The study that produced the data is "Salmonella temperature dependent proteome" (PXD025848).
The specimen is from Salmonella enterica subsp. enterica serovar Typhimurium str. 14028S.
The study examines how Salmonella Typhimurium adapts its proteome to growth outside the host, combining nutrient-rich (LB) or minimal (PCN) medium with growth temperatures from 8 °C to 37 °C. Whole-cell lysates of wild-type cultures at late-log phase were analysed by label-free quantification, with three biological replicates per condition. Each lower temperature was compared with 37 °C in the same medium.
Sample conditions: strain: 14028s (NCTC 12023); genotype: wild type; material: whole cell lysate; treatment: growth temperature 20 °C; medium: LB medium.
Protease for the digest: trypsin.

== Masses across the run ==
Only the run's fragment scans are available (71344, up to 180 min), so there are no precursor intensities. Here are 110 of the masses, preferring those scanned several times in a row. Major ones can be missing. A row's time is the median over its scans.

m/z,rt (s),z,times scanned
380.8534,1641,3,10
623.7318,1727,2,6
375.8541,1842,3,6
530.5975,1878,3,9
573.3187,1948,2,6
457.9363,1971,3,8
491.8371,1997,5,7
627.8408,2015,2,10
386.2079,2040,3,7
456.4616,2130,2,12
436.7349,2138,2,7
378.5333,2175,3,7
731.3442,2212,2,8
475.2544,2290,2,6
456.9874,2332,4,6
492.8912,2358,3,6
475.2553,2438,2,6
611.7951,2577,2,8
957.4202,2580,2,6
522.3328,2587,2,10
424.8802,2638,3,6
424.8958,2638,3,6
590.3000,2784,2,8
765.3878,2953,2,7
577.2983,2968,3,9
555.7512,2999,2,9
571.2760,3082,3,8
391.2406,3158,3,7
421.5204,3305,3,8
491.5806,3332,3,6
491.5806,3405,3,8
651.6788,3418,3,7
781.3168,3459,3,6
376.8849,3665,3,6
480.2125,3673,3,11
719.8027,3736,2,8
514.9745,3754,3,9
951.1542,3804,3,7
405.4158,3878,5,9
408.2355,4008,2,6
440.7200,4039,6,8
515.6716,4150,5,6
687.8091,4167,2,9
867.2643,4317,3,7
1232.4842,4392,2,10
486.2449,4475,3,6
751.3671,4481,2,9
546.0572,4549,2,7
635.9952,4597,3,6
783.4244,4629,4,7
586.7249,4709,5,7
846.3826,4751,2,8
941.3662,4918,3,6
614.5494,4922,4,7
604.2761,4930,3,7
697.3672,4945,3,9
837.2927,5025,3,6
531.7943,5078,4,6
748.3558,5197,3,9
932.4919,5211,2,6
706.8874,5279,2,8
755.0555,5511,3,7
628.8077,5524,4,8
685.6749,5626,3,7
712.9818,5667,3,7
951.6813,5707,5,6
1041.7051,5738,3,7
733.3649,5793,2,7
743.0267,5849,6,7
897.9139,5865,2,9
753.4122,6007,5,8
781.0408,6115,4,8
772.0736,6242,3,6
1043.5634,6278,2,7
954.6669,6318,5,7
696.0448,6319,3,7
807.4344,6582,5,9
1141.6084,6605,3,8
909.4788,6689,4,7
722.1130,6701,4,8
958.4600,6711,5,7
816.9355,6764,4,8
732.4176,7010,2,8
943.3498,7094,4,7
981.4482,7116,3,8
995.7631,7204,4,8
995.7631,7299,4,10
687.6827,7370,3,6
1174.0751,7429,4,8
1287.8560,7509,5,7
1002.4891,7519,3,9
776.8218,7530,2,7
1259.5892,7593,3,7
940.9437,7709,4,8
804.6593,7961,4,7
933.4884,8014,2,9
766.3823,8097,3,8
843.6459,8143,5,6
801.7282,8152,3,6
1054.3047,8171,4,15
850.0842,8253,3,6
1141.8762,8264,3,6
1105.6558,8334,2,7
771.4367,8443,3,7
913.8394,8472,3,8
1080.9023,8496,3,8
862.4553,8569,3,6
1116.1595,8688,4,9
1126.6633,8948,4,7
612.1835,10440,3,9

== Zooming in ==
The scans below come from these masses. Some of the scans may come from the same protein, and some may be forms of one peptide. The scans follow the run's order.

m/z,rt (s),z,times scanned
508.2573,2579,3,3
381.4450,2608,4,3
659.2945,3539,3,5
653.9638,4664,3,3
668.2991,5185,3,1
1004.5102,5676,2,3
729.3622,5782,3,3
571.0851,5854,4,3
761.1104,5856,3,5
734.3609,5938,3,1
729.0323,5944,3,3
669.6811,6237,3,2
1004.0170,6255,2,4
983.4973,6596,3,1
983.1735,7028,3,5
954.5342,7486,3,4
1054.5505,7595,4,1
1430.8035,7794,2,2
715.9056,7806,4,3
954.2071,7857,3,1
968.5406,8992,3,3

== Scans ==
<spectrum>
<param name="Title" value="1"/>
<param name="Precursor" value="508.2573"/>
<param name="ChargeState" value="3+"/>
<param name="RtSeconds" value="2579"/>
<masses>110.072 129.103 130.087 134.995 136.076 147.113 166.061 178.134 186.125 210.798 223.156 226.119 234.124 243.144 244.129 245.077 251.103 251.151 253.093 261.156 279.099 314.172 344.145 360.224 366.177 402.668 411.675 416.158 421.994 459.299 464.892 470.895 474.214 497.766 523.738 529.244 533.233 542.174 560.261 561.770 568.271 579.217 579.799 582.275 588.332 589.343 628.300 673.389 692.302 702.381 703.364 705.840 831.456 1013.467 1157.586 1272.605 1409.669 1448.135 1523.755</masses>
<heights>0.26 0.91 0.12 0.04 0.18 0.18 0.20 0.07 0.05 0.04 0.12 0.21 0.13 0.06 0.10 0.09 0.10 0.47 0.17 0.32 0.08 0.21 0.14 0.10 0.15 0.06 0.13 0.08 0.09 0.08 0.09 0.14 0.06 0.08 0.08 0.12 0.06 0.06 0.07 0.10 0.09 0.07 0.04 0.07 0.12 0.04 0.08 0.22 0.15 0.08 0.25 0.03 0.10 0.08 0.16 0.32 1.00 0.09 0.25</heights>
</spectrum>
Peak annotations:
- y1+, 147.113
- y2+, 261.156
- y3+, 360.224
- y4+, 459.299
- y5+, 588.332
- y6+, 703.364
- y7+, 831.456
- y8++, 497.766
- y9+, 1157.586
- y10+, 1272.605
- y11+, 1409.669
- b2+, 251.151
- b3+, 366.177
- b4+, 529.244
- b5+, 692.302
- b9++, 582.275
- y1-H2O+, 129.103
- y1-NH3+, 130.087
- y2-H2O+, 243.144
- y2-NH3+, 244.129
- y10-NH3++, 628.300
- b8-H2O++, 523.738
- a2+, 223.156
- internal DE, 245.077
- internal DY-CO, 251.103
- internal HD, 253.093
- internal DY, 279.099
- internal DEV, 344.145
- internal HDY, 416.158
- internal HDYY, 579.217
- imm(H), 110.072
- imm(Y), 136.076
Ranked matches:
- LHDYYKDEVVNK (99%)

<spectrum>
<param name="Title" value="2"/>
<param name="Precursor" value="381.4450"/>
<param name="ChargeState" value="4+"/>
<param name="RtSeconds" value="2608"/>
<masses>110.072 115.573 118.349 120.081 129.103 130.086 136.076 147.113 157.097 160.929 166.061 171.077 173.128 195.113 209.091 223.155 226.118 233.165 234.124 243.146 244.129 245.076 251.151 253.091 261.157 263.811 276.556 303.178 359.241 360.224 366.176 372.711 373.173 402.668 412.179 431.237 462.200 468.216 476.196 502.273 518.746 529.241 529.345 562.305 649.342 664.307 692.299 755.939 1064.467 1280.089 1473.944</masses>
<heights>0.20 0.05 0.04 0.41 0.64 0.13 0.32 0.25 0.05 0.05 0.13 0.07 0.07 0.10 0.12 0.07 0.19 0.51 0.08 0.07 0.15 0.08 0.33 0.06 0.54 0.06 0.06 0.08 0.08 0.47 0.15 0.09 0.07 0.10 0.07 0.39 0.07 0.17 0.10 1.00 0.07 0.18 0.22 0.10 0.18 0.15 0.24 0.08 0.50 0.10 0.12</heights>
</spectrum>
The same neutral mass as scan 1, in a different charge state and at about the same time. Recurring here: scan 1's b2+, b3+, b4+, b5+, y1+, y2+ and y3+.
Peak annotations:
- y1+, 147.113
- y2+, 261.157
- y3+, 360.224
- b2+, 251.151
- b3+, 366.176
- b4+, 529.241
- b5+, 692.299
- b7++, 468.216
- b8+, 1064.467
- y1-H2O+, 129.103
- y1-NH3+, 130.086
- y2-H2O+, 243.146
- y2-NH3+, 244.129
- a2+, 223.155
- a5+, 664.307
- internal KDE, 373.173
- imm(H), 110.072
- imm(Y), 136.076
Ranked matches:
- LHDYYKDEVVNK (99%)

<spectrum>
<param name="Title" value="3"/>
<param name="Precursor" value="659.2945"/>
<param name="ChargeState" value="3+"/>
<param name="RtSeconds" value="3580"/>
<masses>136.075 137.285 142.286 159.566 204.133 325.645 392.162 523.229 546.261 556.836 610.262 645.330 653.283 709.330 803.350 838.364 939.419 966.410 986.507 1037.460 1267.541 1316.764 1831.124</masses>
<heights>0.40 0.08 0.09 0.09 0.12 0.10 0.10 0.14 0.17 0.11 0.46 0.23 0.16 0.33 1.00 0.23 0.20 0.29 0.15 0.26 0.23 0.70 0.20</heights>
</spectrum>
Peak annotations:
- y4+, 523.229
- y5+, 610.262
- y6+, 709.330
- y7+, 838.364
- y8+, 939.419
- b7+, 803.350
- b8+, 966.410
- b9+, 1037.460
- b11+, 1267.541
- y3-NH3+, 392.162
- y5-CH4SO+, 546.261
- y6-CH4SO+, 645.330
- parent-H2O+++, 653.283
- imm(Y), 136.075
Ranked matches:
- SRIEDSDYATEVSNM(+15.99)SR (90%)

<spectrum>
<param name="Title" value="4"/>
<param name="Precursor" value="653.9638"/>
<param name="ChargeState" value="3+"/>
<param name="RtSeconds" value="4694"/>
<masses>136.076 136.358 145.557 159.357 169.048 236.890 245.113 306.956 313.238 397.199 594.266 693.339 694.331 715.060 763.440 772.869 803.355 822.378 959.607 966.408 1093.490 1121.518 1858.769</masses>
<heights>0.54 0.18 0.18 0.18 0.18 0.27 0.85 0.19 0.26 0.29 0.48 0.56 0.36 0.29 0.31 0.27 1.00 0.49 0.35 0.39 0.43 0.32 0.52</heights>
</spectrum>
Against scan 3, the neutral mass is about 15.99 Da lighter. Recurring here: that scan's b7+ and b8+. Shifted by that mass: scan 3's y5+ to 594.266, y6+ to 693.339, y7+ to 822.378.
Peak annotations:
- y5+, 594.266
- y6+, 693.339
- y7+, 822.378
- b7+, 803.355
- b8+, 966.408
- y4-H2O++, 245.113
- imm(Y), 136.076
Ranked matches:
- SRIEDSDYATEVSNMSR (90%)

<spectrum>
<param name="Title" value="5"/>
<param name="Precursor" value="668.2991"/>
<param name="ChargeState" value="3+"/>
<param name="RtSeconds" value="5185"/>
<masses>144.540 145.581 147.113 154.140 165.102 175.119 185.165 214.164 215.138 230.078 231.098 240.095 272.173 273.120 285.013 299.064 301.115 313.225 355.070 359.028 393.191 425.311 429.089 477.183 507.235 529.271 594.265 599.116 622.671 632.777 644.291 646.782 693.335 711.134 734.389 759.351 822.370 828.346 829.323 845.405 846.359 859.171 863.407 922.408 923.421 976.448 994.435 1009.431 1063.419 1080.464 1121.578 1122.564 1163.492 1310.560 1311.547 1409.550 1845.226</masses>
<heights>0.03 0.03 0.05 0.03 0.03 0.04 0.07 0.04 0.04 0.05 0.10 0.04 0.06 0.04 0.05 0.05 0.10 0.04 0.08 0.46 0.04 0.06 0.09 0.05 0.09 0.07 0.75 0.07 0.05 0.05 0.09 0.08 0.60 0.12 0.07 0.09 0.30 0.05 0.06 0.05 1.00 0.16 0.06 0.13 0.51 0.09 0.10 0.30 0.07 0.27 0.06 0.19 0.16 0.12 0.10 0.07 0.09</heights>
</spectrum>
Compared with scan 4, this peptide measures about 43.01 Da heavier. Recurring here: scan 4's y5+, y6+ and y7+. Shifted by that mass: scan 4's b7+ to 846.359, b8+ to 1009.431.
Peak annotations:
- y1+, 175.119
- y3+, 393.191
- y4+, 507.235
- y5+, 594.265
- y6+, 693.335
- y7+, 822.370
- y8+, 923.421
- b4+, 529.271
- b5+, 644.291
- b7+, 846.359
- b8+, 1009.431
- b9+, 1080.464
- b11+, 1310.560
- y9-H2O+, 976.448
- b7-H2O+, 828.346
- b7-NH3+, 829.323
- b9-NH3+, 1063.419
- b10-H2O+, 1163.492
- b11-H2O++, 646.782
- internal TE, 231.098
Ranked matches:
- (+43.01)-SRIEDSDYATEVSNMSR (65%)

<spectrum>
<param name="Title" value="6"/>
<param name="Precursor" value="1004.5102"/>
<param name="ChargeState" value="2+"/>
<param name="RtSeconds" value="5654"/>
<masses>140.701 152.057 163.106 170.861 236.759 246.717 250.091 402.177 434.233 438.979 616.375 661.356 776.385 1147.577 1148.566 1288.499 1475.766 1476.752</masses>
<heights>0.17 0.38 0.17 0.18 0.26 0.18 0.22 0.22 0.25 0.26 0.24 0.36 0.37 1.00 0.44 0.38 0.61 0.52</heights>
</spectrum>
Peak annotations:
- y4+, 434.233
- y6+, 661.356
- y7+, 776.385
- y11+, 1147.577
- y14+, 1475.766
- b4-H2O+, 402.177
Ranked matches:
- FNSAITNLGNTVN(+0.98)NLTSAR (85%)

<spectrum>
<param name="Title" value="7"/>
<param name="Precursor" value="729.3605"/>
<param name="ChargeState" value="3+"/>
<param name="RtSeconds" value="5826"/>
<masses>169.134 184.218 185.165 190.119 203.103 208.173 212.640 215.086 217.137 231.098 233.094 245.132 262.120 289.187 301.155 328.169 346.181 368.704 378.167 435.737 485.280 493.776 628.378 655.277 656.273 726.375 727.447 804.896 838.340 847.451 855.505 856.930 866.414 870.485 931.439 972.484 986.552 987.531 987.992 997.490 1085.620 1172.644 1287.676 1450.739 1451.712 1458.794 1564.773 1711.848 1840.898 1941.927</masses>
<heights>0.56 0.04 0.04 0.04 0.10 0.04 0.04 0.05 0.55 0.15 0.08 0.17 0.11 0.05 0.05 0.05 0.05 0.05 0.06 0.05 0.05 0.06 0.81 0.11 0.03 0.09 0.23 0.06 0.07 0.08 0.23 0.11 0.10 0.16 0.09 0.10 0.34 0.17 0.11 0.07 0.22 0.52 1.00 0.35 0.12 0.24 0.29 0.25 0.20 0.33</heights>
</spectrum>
Peak annotations:
- y5+, 628.378
- y6+, 727.447
- y7+, 855.505
- y8+, 986.552
- y8++, 493.776
- y9+, 1085.620
- y10+, 1172.644
- y11+, 1287.676
- y12+, 1450.739
- y13+, 1564.773
- y14+, 1711.848
- y15+, 1840.898
- y16+, 1941.927
- b2+, 245.132
- b3+, 346.181
- b3-H2O+, 328.169
- a2+, 217.137
- internal TE-CO, 203.103
- internal MT-H2O, 215.086
- internal TE, 231.098
- internal MT, 233.094
- internal FN, 262.120
- internal TEF, 378.167
Ranked matches:
- LMTEFNYN(+0.98)SVMQVPRVEK (99%)

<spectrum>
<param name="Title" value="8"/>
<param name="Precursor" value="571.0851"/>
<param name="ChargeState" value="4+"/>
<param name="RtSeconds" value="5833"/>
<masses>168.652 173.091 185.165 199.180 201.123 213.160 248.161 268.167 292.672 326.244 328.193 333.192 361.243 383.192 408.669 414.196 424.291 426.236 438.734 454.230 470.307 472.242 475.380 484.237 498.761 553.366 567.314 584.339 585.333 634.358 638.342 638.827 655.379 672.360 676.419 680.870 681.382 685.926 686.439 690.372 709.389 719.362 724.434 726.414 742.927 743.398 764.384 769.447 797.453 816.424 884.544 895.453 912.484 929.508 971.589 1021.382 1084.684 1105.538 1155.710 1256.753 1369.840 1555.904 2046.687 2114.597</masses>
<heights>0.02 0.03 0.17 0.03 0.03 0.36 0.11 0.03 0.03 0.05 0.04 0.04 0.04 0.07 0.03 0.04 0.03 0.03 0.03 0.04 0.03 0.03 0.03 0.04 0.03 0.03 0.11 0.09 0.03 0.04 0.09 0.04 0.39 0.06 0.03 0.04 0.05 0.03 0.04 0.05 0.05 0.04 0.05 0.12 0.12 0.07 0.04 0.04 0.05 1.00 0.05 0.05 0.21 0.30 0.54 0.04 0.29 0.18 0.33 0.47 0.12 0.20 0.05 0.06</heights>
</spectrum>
Peak annotations:
- y2+, 248.161
- y3+, 361.243
- y8+, 884.544
- y9+, 971.589
- y10+, 1084.684
- y11+, 1155.710
- y12+, 1256.753
- y13+, 1369.840
- y14++, 742.927
- y15+, 1555.904
- b5+, 584.339
- b5++, 292.672
- b6+, 655.379
- b6++, 328.193
- b7+, 726.414
- b8+, 797.453
- b9+, 912.484
- y5-H2O+, 553.366
- y13-H2O++, 676.419
- y15-H2O++, 769.447
- b5-NH3+, 567.314
- b6-NH3+, 638.342
- b7-NH3+, 709.389
- b9-NH3+, 895.453
- b14-H2O++, 690.372
- internal TA, 173.091
- internal IS, 201.123
- internal LDNA, 414.196
Ranked matches:
- KLLDNAAADLTAISGQKPLITK (99%)

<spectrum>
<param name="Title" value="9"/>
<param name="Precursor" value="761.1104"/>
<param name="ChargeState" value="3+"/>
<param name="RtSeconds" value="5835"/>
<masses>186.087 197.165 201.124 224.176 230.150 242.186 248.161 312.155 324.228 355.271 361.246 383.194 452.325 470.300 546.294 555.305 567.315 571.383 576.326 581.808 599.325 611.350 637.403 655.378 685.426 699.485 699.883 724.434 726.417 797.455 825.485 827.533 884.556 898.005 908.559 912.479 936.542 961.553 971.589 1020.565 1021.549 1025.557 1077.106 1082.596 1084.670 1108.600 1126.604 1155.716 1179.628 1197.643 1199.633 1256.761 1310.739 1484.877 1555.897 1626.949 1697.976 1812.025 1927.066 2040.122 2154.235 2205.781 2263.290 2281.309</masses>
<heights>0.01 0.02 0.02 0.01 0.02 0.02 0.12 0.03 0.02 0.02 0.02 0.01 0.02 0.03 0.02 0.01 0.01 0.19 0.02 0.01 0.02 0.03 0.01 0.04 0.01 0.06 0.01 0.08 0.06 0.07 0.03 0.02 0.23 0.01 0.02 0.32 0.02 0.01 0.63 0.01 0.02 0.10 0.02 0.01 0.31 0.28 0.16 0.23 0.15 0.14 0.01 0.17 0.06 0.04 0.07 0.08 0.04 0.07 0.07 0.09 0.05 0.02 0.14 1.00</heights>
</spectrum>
The same neutral mass as scan 8, at another charge and at about the same time. Shared peaks include scan 8's y2+, y3+, y8+, y9+, y10+, y11+, y12+ and y15+.
Peak annotations:
- y2+, 248.161
- y3+, 361.246
- y5+, 571.383
- y6+, 699.485
- y7+, 827.533
- y8+, 884.556
- y9+, 971.589
- y10+, 1084.670
- y11+, 1155.716
- y12+, 1256.761
- y13++, 685.426
- y14+, 1484.877
- y15+, 1555.897
- y16+, 1626.949
- y17+, 1697.976
- y18+, 1812.025
- y19+, 1927.066
- y20+, 2040.122
- y20++, 1020.565
- y21++, 1077.106
- b2+, 242.186
- b3+, 355.271
- b4+, 470.300
- b6+, 655.378
- b7+, 726.417
- b8+, 797.455
- b9+, 912.479
- b10+, 1025.557
- b11+, 1126.604
- b12+, 1197.643
- b12++, 599.325
- b13+, 1310.739
- y2-H2O+, 230.150
- y18-NH3++, 898.005
- b2-H2O+, 224.176
- b5-NH3+, 567.315
- b11-H2O+, 1108.600
- b11-NH3++, 555.305
- b12-H2O+, 1179.628
- parent+, 2281.309
- internal NA, 186.087
- internal IS, 201.124
- internal PLI, 324.228
- internal KPLI, 452.325
Ranked matches:
- KLLDNAAADLTAISGQKPLITK (99%)

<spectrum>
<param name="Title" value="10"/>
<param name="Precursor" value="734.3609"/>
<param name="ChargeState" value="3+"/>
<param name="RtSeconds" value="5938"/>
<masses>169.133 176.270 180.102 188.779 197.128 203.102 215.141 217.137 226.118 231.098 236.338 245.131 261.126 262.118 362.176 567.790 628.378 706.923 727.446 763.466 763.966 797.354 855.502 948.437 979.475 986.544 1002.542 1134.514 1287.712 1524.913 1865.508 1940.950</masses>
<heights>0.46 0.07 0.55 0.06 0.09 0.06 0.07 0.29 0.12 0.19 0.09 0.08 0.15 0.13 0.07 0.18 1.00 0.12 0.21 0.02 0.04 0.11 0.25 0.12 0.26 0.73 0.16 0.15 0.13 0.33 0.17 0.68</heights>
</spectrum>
Against scan 7, the neutral mass is about 15.00 Da heavier. Recurring here: that scan's y5+, y6+, y7+ and y8+.
Peak annotations:
- y5+, 628.378
- y6+, 727.446
- y7+, 855.502
- y8+, 986.544
- y16+, 1940.950
- b2+, 261.126
- b3+, 362.176
- b2-CH4SO+, 197.128
- internal TE-CO, 203.102
- internal TE, 231.098
- internal FN, 262.118
Ranked matches:
- LM(+15.99)TEFNYNSVMQVPRVEK (90%)

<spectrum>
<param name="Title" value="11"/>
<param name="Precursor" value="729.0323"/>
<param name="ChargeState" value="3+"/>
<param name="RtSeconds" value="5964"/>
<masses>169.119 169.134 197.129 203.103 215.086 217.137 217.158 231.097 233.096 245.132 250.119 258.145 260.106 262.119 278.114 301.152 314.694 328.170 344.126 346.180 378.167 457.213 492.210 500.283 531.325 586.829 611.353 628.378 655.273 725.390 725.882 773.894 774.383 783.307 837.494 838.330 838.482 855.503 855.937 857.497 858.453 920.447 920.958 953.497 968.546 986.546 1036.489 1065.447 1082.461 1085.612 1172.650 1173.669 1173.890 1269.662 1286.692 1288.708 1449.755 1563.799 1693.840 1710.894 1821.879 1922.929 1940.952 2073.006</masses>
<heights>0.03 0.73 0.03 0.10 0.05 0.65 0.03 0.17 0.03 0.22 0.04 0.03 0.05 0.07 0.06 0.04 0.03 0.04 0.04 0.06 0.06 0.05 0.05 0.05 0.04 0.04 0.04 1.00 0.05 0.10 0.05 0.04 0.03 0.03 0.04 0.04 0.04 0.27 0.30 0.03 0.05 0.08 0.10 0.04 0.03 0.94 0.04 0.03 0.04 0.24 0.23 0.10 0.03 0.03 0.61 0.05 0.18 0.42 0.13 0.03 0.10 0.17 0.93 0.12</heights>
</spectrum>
Against scan 7, the neutral mass is about 0.98 Da lighter. The peaks in common include that scan's b2+, b3+, y5+, y7+, y8+, y9+ and y10+. Moved by the same mass: scan 7's y11+ to 1286.692, y12+ to 1449.755, y13+ to 1563.799, y16+ to 1940.952.
Peak annotations:
- y4+, 531.325
- y5+, 628.378
- y5++, 314.694
- y7+, 855.503
- y8+, 986.546
- y9+, 1085.612
- y10+, 1172.650
- y10++, 586.829
- y11+, 1286.692
- y12+, 1449.755
- y12++, 725.390
- y13+, 1563.799
- y14++, 855.937
- y15++, 920.447
- y16+, 1940.952
- y17++, 1036.489
- b2+, 245.132
- b3+, 346.180
- y2-H2O+, 258.145
- y5-NH3+, 611.353
- y7-H2O+, 837.494
- y7-NH3+, 838.482
- y8-H2O+, 968.546
- y11-NH3+, 1269.662
- y13-NH3++, 773.894
- y14-NH3+, 1693.840
- y15-H2O+, 1821.879
- y16-H2O+, 1922.929
- b3-H2O+, 328.170
- b4-H2O+, 457.213
- b9-H2O+, 1082.461
- a2+, 217.137
- internal VP-CO, 169.134
- internal VP, 197.129
- internal TE-CO, 203.103
- internal MT-H2O, 215.086
- internal TE, 231.097
- internal MT, 233.096
- internal NY-CO, 250.119
- internal MQ, 260.106
- internal FN, 262.119
- internal NY, 278.114
- internal NSV, 301.152
- internal TEF, 378.167
- internal TEFN, 492.210
Ranked matches:
- LMTEFNYNSVMQVPRVEK (99%)

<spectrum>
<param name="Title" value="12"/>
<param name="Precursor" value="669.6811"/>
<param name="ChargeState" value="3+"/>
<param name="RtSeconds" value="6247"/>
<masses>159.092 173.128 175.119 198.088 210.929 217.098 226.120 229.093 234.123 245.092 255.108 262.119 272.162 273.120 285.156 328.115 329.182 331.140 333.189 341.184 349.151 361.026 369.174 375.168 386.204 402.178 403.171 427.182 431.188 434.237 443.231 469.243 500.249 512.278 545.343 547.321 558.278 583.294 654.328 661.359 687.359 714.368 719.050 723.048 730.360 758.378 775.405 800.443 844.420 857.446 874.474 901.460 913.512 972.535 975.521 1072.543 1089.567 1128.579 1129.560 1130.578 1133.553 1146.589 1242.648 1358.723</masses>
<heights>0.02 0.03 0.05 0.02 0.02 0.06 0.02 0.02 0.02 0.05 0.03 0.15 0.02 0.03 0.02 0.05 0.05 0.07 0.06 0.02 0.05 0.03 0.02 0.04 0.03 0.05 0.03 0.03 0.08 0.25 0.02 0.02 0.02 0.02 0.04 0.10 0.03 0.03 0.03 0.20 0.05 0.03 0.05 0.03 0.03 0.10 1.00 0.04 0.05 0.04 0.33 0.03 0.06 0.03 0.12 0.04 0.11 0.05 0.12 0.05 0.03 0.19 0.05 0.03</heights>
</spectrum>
Compared with scan 6, this peptide measures about 0.98 Da lighter. Shared peaks include that scan's y4+ and y6+. Shifted by that mass: scan 6's y7+ to 775.405, y11+ to 1146.589.
Peak annotations:
- y1+, 175.119
- y3+, 333.189
- y4+, 434.237
- y5+, 547.321
- y6+, 661.359
- y7+, 775.405
- y8+, 874.474
- y9+, 975.521
- y10+, 1089.567
- y11+, 1146.589
- y13++, 687.359
- b2+, 262.119
- b3+, 349.151
- b11+, 1133.553
- y7-NH3+, 758.378
- y8-NH3+, 857.446
- y10-NH3+, 1072.543
- y11-H2O+, 1128.579
- y11-NH3+, 1129.560
- y12-NH3+, 1242.648
- b2-NH3+, 245.092
- b3-H2O+, 331.140
- b4-H2O+, 402.178
- b7-H2O+, 730.360
- b8-NH3+, 844.420
- a2+, 234.123
- internal NN, 229.093
- internal NSA-H2O, 255.108
- internal SAI, 272.162
- internal NSA, 273.120
- internal NLG, 285.156
- internal ITN, 329.182
- internal NSAI, 386.204
Ranked matches:
- FNSAITNLGNTVNNLTSAR (99%)

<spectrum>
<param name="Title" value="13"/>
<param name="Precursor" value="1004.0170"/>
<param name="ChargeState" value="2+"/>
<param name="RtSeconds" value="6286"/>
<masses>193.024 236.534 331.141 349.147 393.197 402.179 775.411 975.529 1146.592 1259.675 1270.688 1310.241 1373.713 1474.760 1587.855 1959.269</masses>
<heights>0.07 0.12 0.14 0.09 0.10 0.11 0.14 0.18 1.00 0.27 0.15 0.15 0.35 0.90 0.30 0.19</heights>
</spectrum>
Same neutral mass as scan 12, at another charge. The peaks in common include that scan's b3+, y7+, y9+ and y11+.
Peak annotations:
- y7+, 775.411
- y9+, 975.529
- y11+, 1146.592
- y12+, 1259.675
- y13+, 1373.713
- y14+, 1474.760
- y15+, 1587.855
- b3+, 349.147
- b3-H2O+, 331.141
- b4-H2O+, 402.179
Ranked matches:
- FNSAITNLGNTVNNLTSAR (90%)

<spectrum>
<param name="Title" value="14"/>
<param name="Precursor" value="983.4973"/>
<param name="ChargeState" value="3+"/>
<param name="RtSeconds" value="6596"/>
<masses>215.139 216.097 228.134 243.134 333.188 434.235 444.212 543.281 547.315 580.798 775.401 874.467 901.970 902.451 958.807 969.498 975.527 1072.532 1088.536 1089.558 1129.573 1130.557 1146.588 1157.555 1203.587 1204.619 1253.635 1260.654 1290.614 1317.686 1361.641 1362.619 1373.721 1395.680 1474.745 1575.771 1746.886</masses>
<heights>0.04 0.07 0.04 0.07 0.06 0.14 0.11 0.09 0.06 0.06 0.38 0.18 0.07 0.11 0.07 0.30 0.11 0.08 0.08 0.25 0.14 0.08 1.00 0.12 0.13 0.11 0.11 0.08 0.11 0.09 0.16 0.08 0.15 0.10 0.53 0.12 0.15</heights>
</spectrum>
Against scan 12, this peptide measures about 941.45 Da heavier. Recurring here: scan 12's y3+, y4+, y5+, y7+, y8+, y9+, y10+ and y11+. Moved by the same mass: scan 12's b2+ to 1203.587 (b11+ here), b3+ to 1290.614 (b12+ here).
Peak annotations:
- y3+, 333.188
- y4+, 434.235
- y5+, 547.315
- y7+, 775.401
- y8+, 874.467
- y9+, 975.527
- y10+, 1089.558
- y11+, 1146.588
- y13+, 1373.721
- b5+, 444.212
- b6+, 543.281
- b10+, 1088.536
- b11+, 1203.587
- b12+, 1290.614
- b13+, 1361.641
- b14+, 1474.745
- b15+, 1575.771
- b17++, 901.970
- y10-NH3+, 1072.532
- y11-NH3+, 1129.573
- y21-H2O++, 1130.557
- internal IT, 215.139
- internal TN, 216.097
- internal VQ, 228.134
Ranked matches:
- SDLGAVQNRFN(+0.98)SAITNLGNTVNNLTSAR (65%)
- SDLGAVQN(+0.98)RFNSAITNLGNTVNNLTSAR (25%)
- SDLGAVQ(+0.98)NRFNSAITNLGNTVNNLTSAR (5%)

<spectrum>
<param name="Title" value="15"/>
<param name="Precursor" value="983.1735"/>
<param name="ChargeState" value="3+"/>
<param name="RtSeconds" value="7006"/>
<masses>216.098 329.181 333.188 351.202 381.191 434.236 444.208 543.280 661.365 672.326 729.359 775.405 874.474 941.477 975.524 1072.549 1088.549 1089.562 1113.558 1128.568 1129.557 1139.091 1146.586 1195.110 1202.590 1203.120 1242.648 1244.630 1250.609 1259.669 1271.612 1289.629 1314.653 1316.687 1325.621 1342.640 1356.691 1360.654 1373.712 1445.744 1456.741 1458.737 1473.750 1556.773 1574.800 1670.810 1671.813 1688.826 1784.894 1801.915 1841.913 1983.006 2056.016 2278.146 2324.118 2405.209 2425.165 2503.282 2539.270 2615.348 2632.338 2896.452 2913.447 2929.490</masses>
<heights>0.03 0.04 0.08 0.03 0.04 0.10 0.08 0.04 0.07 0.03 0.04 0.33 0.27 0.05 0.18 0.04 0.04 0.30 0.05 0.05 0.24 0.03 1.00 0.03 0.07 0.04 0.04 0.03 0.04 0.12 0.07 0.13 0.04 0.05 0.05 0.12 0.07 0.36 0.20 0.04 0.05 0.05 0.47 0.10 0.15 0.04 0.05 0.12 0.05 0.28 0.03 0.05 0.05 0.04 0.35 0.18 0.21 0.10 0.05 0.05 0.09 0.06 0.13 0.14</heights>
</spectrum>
Against scan 12, this peptide measures about 940.48 Da heavier. Shared peaks include scan 12's y3+, y4+, y6+, y7+, y8+, y9+, y10+ and y11+. Shifted by that mass: that scan's b2+ to 1202.590 (b11+ here), b3+ to 1289.629 (b12+ here).
Peak annotations:
- y3+, 333.188
- y4+, 434.236
- y6+, 661.365
- y7+, 775.405
- y8+, 874.474
- y9+, 975.524
- y10+, 1089.562
- y11+, 1146.586
- y12+, 1259.669
- y13+, 1373.712
- y21++, 1139.091
- y22+, 2405.209
- y22++, 1203.120
- y25+, 2632.338
- y25++, 1316.687
- b5+, 444.208
- b6+, 543.280
- b9+, 941.477
- b10+, 1088.549
- b11+, 1202.590
- b12+, 1289.629
- b13+, 1360.654
- b14+, 1473.750
- b15+, 1574.800
- b16+, 1688.826
- b17+, 1801.915
- b25+, 2615.348
- y10-NH3+, 1072.549
- y11-H2O+, 1128.568
- y11-NH3+, 1129.557
- y12-NH3+, 1242.648
- y13-NH3+, 1356.691
- y14-NH3++, 729.359
- b12-H2O+, 1271.612
- b13-H2O+, 1342.640
- b13-NH3++, 672.326
- b15-H2O+, 1556.773
- b16-H2O+, 1670.810
- b16-NH3+, 1671.813
- b17-NH3+, 1784.894
- b18-NH3+, 1841.913
- b20-H2O+, 2056.016
- a14+, 1445.744
- internal TN, 216.098
- internal ITN, 329.181
Ranked matches:
- SDLGAVQNRFNSAITNLGNTVNNLTSAR (99%)

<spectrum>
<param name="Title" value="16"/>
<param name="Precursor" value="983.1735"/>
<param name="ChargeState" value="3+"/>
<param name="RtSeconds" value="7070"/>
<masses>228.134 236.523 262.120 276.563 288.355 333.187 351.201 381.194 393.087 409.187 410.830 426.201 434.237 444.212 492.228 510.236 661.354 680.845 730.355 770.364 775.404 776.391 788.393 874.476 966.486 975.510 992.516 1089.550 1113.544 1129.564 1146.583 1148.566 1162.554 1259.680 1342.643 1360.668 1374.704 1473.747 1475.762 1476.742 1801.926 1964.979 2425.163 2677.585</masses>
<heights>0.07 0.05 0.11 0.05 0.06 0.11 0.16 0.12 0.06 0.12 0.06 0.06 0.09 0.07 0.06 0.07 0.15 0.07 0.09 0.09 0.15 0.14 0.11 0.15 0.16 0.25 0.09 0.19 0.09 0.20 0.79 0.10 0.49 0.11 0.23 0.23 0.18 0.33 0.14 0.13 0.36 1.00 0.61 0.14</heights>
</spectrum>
The same precursor as scan 15. The peaks in common include that scan's y4+, y6+, y7+, y8+, y9+, y10+, y11+ and y12+.
Peak annotations:
- y3+, 333.187
- y4+, 434.237
- y6+, 661.354
- y7+, 775.404
- y8+, 874.476
- y9+, 975.510
- y10+, 1089.550
- y11+, 1146.583
- y12+, 1259.680
- b5+, 444.212
- b13+, 1360.668
- b13++, 680.845
- b14+, 1473.747
- b17+, 1801.926
- y11-NH3+, 1129.564
- b5-H2O+, 426.201
- b13-H2O+, 1342.643
- internal VQ, 228.134
- internal FN, 262.120
Ranked matches:
- SDLGAVQNRFNSAITNLGNTVNNLTSAR (90%)

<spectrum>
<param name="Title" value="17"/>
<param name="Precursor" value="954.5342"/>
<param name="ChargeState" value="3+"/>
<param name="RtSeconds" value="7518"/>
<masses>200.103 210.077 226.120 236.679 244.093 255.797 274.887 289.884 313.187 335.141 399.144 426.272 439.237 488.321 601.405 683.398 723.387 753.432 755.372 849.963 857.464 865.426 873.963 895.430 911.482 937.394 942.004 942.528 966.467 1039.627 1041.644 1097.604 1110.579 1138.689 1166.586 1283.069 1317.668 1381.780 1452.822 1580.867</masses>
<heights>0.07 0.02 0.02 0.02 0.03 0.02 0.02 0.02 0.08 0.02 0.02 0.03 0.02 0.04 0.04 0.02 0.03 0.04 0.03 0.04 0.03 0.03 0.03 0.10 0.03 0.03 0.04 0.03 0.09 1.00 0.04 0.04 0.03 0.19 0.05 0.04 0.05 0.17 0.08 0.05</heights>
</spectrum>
Peak annotations:
- y4+, 488.321
- y5+, 601.405
- y9+, 1039.627
- y10+, 1138.689
- y12+, 1381.780
- y13+, 1452.822
- y14+, 1580.867
- b2+, 200.103
- b3+, 313.187
- b4+, 426.272
- b7+, 753.432
- b11+, 1097.604
- internal PQ, 226.120
- internal N(+0.98)Q, 244.093
Ranked matches:
- AQILQQAGTSVLAQAN(+0.98)QVPQNVLSLLR (80%)
- AQILQQAGTSVLAQANQ(+0.98)VPQNVLSLLR (15%)

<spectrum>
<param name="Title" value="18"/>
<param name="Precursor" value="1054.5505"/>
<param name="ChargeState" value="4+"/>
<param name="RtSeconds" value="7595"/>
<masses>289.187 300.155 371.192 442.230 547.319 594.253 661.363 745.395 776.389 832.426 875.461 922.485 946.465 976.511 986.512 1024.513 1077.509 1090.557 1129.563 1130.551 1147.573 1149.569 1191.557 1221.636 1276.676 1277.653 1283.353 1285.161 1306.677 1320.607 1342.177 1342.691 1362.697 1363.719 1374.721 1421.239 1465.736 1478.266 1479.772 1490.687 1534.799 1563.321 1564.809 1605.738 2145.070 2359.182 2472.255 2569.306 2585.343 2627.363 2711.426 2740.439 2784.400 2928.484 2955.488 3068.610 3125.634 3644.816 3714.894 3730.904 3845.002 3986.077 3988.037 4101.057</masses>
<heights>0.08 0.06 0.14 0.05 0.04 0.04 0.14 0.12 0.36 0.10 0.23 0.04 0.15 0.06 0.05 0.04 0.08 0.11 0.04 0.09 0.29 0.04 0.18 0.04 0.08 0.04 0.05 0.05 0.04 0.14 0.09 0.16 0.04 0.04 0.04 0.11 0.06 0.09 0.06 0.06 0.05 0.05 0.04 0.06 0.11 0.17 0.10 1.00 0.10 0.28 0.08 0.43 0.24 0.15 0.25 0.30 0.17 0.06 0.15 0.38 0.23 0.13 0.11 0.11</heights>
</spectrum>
Against scan 6, this peptide measures about 2207.17 Da heavier. The peaks in common include scan 6's y6+, y7+ and y11+.
Peak annotations:
- y5+, 547.319
- y6+, 661.363
- y7+, 776.389
- y8+, 875.461
- y9+, 976.511
- y10+, 1090.557
- y11+, 1147.573
- y36+, 3845.002
- b3+, 300.155
- b4+, 371.192
- b25+, 2627.363
- b26+, 2740.439
- b27++, 1421.239
- b28+, 2955.488
- b28++, 1478.266
- b29+, 3068.610
- b29++, 1534.799
- b30+, 3125.634
- b30++, 1563.321
- y11-H2O+, 1129.563
- y11-NH3+, 1130.551
- y28-H2O++, 1465.736
- y35-NH3+, 3714.894
- internal VN(+0.98)NL, 442.230
Ranked matches:
- IDAALAQVDTLRSDLGAVQNRFNSAITNLGNTVN(+0.98)NLTSAR (85%)

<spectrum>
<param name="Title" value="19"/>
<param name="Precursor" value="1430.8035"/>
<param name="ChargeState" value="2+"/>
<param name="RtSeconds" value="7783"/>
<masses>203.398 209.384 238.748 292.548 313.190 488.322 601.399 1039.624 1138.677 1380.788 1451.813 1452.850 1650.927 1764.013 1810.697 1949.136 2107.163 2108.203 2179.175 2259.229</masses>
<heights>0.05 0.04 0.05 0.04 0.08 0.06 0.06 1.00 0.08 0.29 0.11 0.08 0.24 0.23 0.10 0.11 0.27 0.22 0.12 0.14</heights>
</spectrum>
Peak annotations:
- y4+, 488.322
- y5+, 601.399
- y9+, 1039.624
- y10+, 1138.677
- y12+, 1380.788
- y13+, 1451.813
- y15+, 1650.927
- y16+, 1764.013
- y20+, 2108.203
- b3+, 313.190
Ranked matches:
- AQILQQAGTSVLAQANQVPQNVLSLLR (90%)

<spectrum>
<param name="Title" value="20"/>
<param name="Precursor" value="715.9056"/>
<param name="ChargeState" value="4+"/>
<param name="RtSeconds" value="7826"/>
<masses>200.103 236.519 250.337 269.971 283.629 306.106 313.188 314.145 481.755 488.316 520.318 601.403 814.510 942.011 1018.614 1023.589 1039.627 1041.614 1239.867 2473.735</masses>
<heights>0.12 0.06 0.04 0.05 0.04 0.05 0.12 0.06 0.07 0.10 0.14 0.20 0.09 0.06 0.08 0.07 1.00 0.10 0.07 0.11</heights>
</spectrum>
Same neutral mass as scan 19, at another charge. Shared peaks include scan 19's b3+, y4+, y5+ and y9+.
Peak annotations:
- y4+, 488.316
- y5+, 601.403
- y7+, 814.510
- y9+, 1039.627
- y9++, 520.318
- b2+, 200.103
- b3+, 313.188
- internal QAN, 314.145
Ranked matches:
- AQILQQAGTSVLAQANQVPQNVLSLLR (60%)

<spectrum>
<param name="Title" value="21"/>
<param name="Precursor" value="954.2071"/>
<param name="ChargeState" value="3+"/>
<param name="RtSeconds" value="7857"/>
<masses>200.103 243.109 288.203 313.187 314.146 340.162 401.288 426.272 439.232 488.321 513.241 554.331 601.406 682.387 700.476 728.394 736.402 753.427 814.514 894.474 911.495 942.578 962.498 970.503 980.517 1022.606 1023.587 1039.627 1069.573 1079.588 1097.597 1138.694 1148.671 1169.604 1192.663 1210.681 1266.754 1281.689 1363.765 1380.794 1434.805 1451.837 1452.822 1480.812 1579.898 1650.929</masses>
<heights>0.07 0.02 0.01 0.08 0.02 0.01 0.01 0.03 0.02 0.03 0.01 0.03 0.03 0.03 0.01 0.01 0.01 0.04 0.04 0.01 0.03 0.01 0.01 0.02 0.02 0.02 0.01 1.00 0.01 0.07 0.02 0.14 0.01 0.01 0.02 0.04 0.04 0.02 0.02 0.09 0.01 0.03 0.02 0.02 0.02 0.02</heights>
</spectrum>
The same neutral mass as scan 19, at another charge. The peaks in common include that scan's b3+, y4+, y5+, y9+, y10+, y12+, y13+ and y15+.
Peak annotations:
- y2+, 288.203
- y3+, 401.288
- y4+, 488.321
- y5+, 601.406
- y6+, 700.476
- y7+, 814.514
- y8+, 942.578
- y9+, 1039.627
- y10+, 1138.694
- y11+, 1266.754
- y12+, 1380.794
- y13+, 1451.837
- y14+, 1579.898
- y15+, 1650.929
- b2+, 200.103
- b3+, 313.187
- b4+, 426.272
- b5+, 554.331
- b6+, 682.387
- b7+, 753.427
- b9+, 911.495
- b11+, 1097.597
- b12+, 1210.681
- b15+, 1480.812
- y9-NH3+, 1022.606
- y12-NH3+, 1363.765
- y13-NH3+, 1434.805
- b7-NH3+, 736.402
- b9-NH3+, 894.474
- b10-H2O+, 980.517
- b11-H2O+, 1079.588
- b12-H2O+, 1192.663
- a15+, 1452.822
- internal NQ, 243.109
- internal QAN, 314.146
- internal PQN, 340.162
- internal NQVP, 439.232
Ranked matches:
- AQILQQAGTSVLAQANQVPQNVLSLLR (99%)

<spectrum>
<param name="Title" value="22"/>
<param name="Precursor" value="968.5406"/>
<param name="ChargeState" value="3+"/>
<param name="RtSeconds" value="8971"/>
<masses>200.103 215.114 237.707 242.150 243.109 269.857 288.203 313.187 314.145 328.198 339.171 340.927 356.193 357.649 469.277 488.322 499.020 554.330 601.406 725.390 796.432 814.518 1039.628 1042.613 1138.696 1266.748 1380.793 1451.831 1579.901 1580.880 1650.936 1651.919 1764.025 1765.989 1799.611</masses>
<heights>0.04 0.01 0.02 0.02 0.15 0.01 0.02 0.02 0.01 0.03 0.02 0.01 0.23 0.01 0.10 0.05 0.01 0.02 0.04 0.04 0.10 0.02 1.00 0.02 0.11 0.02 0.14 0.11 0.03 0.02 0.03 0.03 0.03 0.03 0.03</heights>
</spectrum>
Compared with scan 21, this peptide measures about 43.00 Da heavier. The peaks in common include that scan's y7+, y9+, y10+, y11+, y12+, y13+, y14+ and y15+. Shifted by that mass: scan 21's b2+ to 243.109, b3+ to 356.193, b4+ to 469.277, b6+ to 725.390, b7+ to 796.432.
Peak annotations:
- y2+, 288.203
- y4+, 488.322
- y5+, 601.406
- y7+, 814.518
- y9+, 1039.628
- y10+, 1138.696
- y11+, 1266.748
- y12+, 1380.793
- y13+, 1451.831
- y14+, 1579.901
- y15+, 1650.936
- y16+, 1764.025
- b2+, 243.109
- b3+, 356.193
- b4+, 469.277
- b6+, 725.390
- b7+, 796.432
- b3-NH3+, 339.171
- a2+, 215.114
- a3+, 328.198
- internal QA, 200.103
- internal QI, 242.150
- internal LAQ, 313.187
- internal QAN, 314.145
Ranked matches:
- (+43.01)-AQILQQAGTSVLAQANQVPQNVLSLLR (85%)

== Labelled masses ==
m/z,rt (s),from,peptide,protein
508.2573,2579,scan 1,LHDYYKDEVVNK,rplE
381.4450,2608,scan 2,LHDYYKDEVVNK,rplE
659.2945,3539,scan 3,SRIEDSDYATEVSNM(+15.99)SR,fliC (or a close relative)
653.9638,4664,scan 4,SRIEDSDYATEVSNMSR,fliC (or a close relative)
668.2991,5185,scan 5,(+43.01)-SRIEDSDYATEVSNMSR (uncertain),"fliC (or a close relative), if the peptide is right"
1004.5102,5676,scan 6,FNSAITNLGNTVN(+0.98)NLTSAR,fliC
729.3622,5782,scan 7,LMTEFNYN(+0.98)SVMQVPRVEK,rplE
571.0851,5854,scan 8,KLLDNAAADLTAISGQKPLITK,rplE
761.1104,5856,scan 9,KLLDNAAADLTAISGQKPLITK,rplE
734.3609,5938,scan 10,LM(+15.99)TEFNYNSVMQVPRVEK,rplE
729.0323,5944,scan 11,LMTEFNYNSVMQVPRVEK,rplE
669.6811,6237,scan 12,FNSAITNLGNTVNNLTSAR,fliC
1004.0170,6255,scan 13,FNSAITNLGNTVNNLTSAR,fliC
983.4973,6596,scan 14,SDLGAVQNRFN(+0.98)SAITNLGNTVNNLTSAR (site uncertain),fliC
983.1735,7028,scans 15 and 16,SDLGAVQNRFNSAITNLGNTVNNLTSAR,fliC
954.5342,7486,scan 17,AQILQQAGTSVLAQAN(+0.98)QVPQNVLSLLR (site uncertain),fliC (or a close relative)
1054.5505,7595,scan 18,IDAALAQVDTLRSDLGAVQNRFNSAITNLGNTVN(+0.98)NLTSAR,fliC
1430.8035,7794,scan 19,AQILQQAGTSVLAQANQVPQNVLSLLR,fliC (or a close relative)
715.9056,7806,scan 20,AQILQQAGTSVLAQANQVPQNVLSLLR (uncertain),"fliC (or a close relative), if the peptide is right"
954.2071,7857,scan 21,AQILQQAGTSVLAQANQVPQNVLSLLR,fliC (or a close relative)
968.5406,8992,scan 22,(+43.01)-AQILQQAGTSVLAQANQVPQNVLSLLR,fliC (or a close relative)

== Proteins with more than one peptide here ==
- Scans 1, 2, 7, 8, 9, 10 and 11: 3 peptides of Large ribosomal subunit protein uL5 (rplE, P62405). These scans cover residues 4-33 and 48-69 of its 179 residues.
- Scans 3, 4, 6, 12, 13, 14, 15, 16, 17, 18, 19, 21 and 22: 5 peptides of Flagellin (fliC, P06179). These scans cover residues 412-495 of its 495 residues. 2 of the peptides could also come from a close relative. Scans 5 and 20 may belong here too.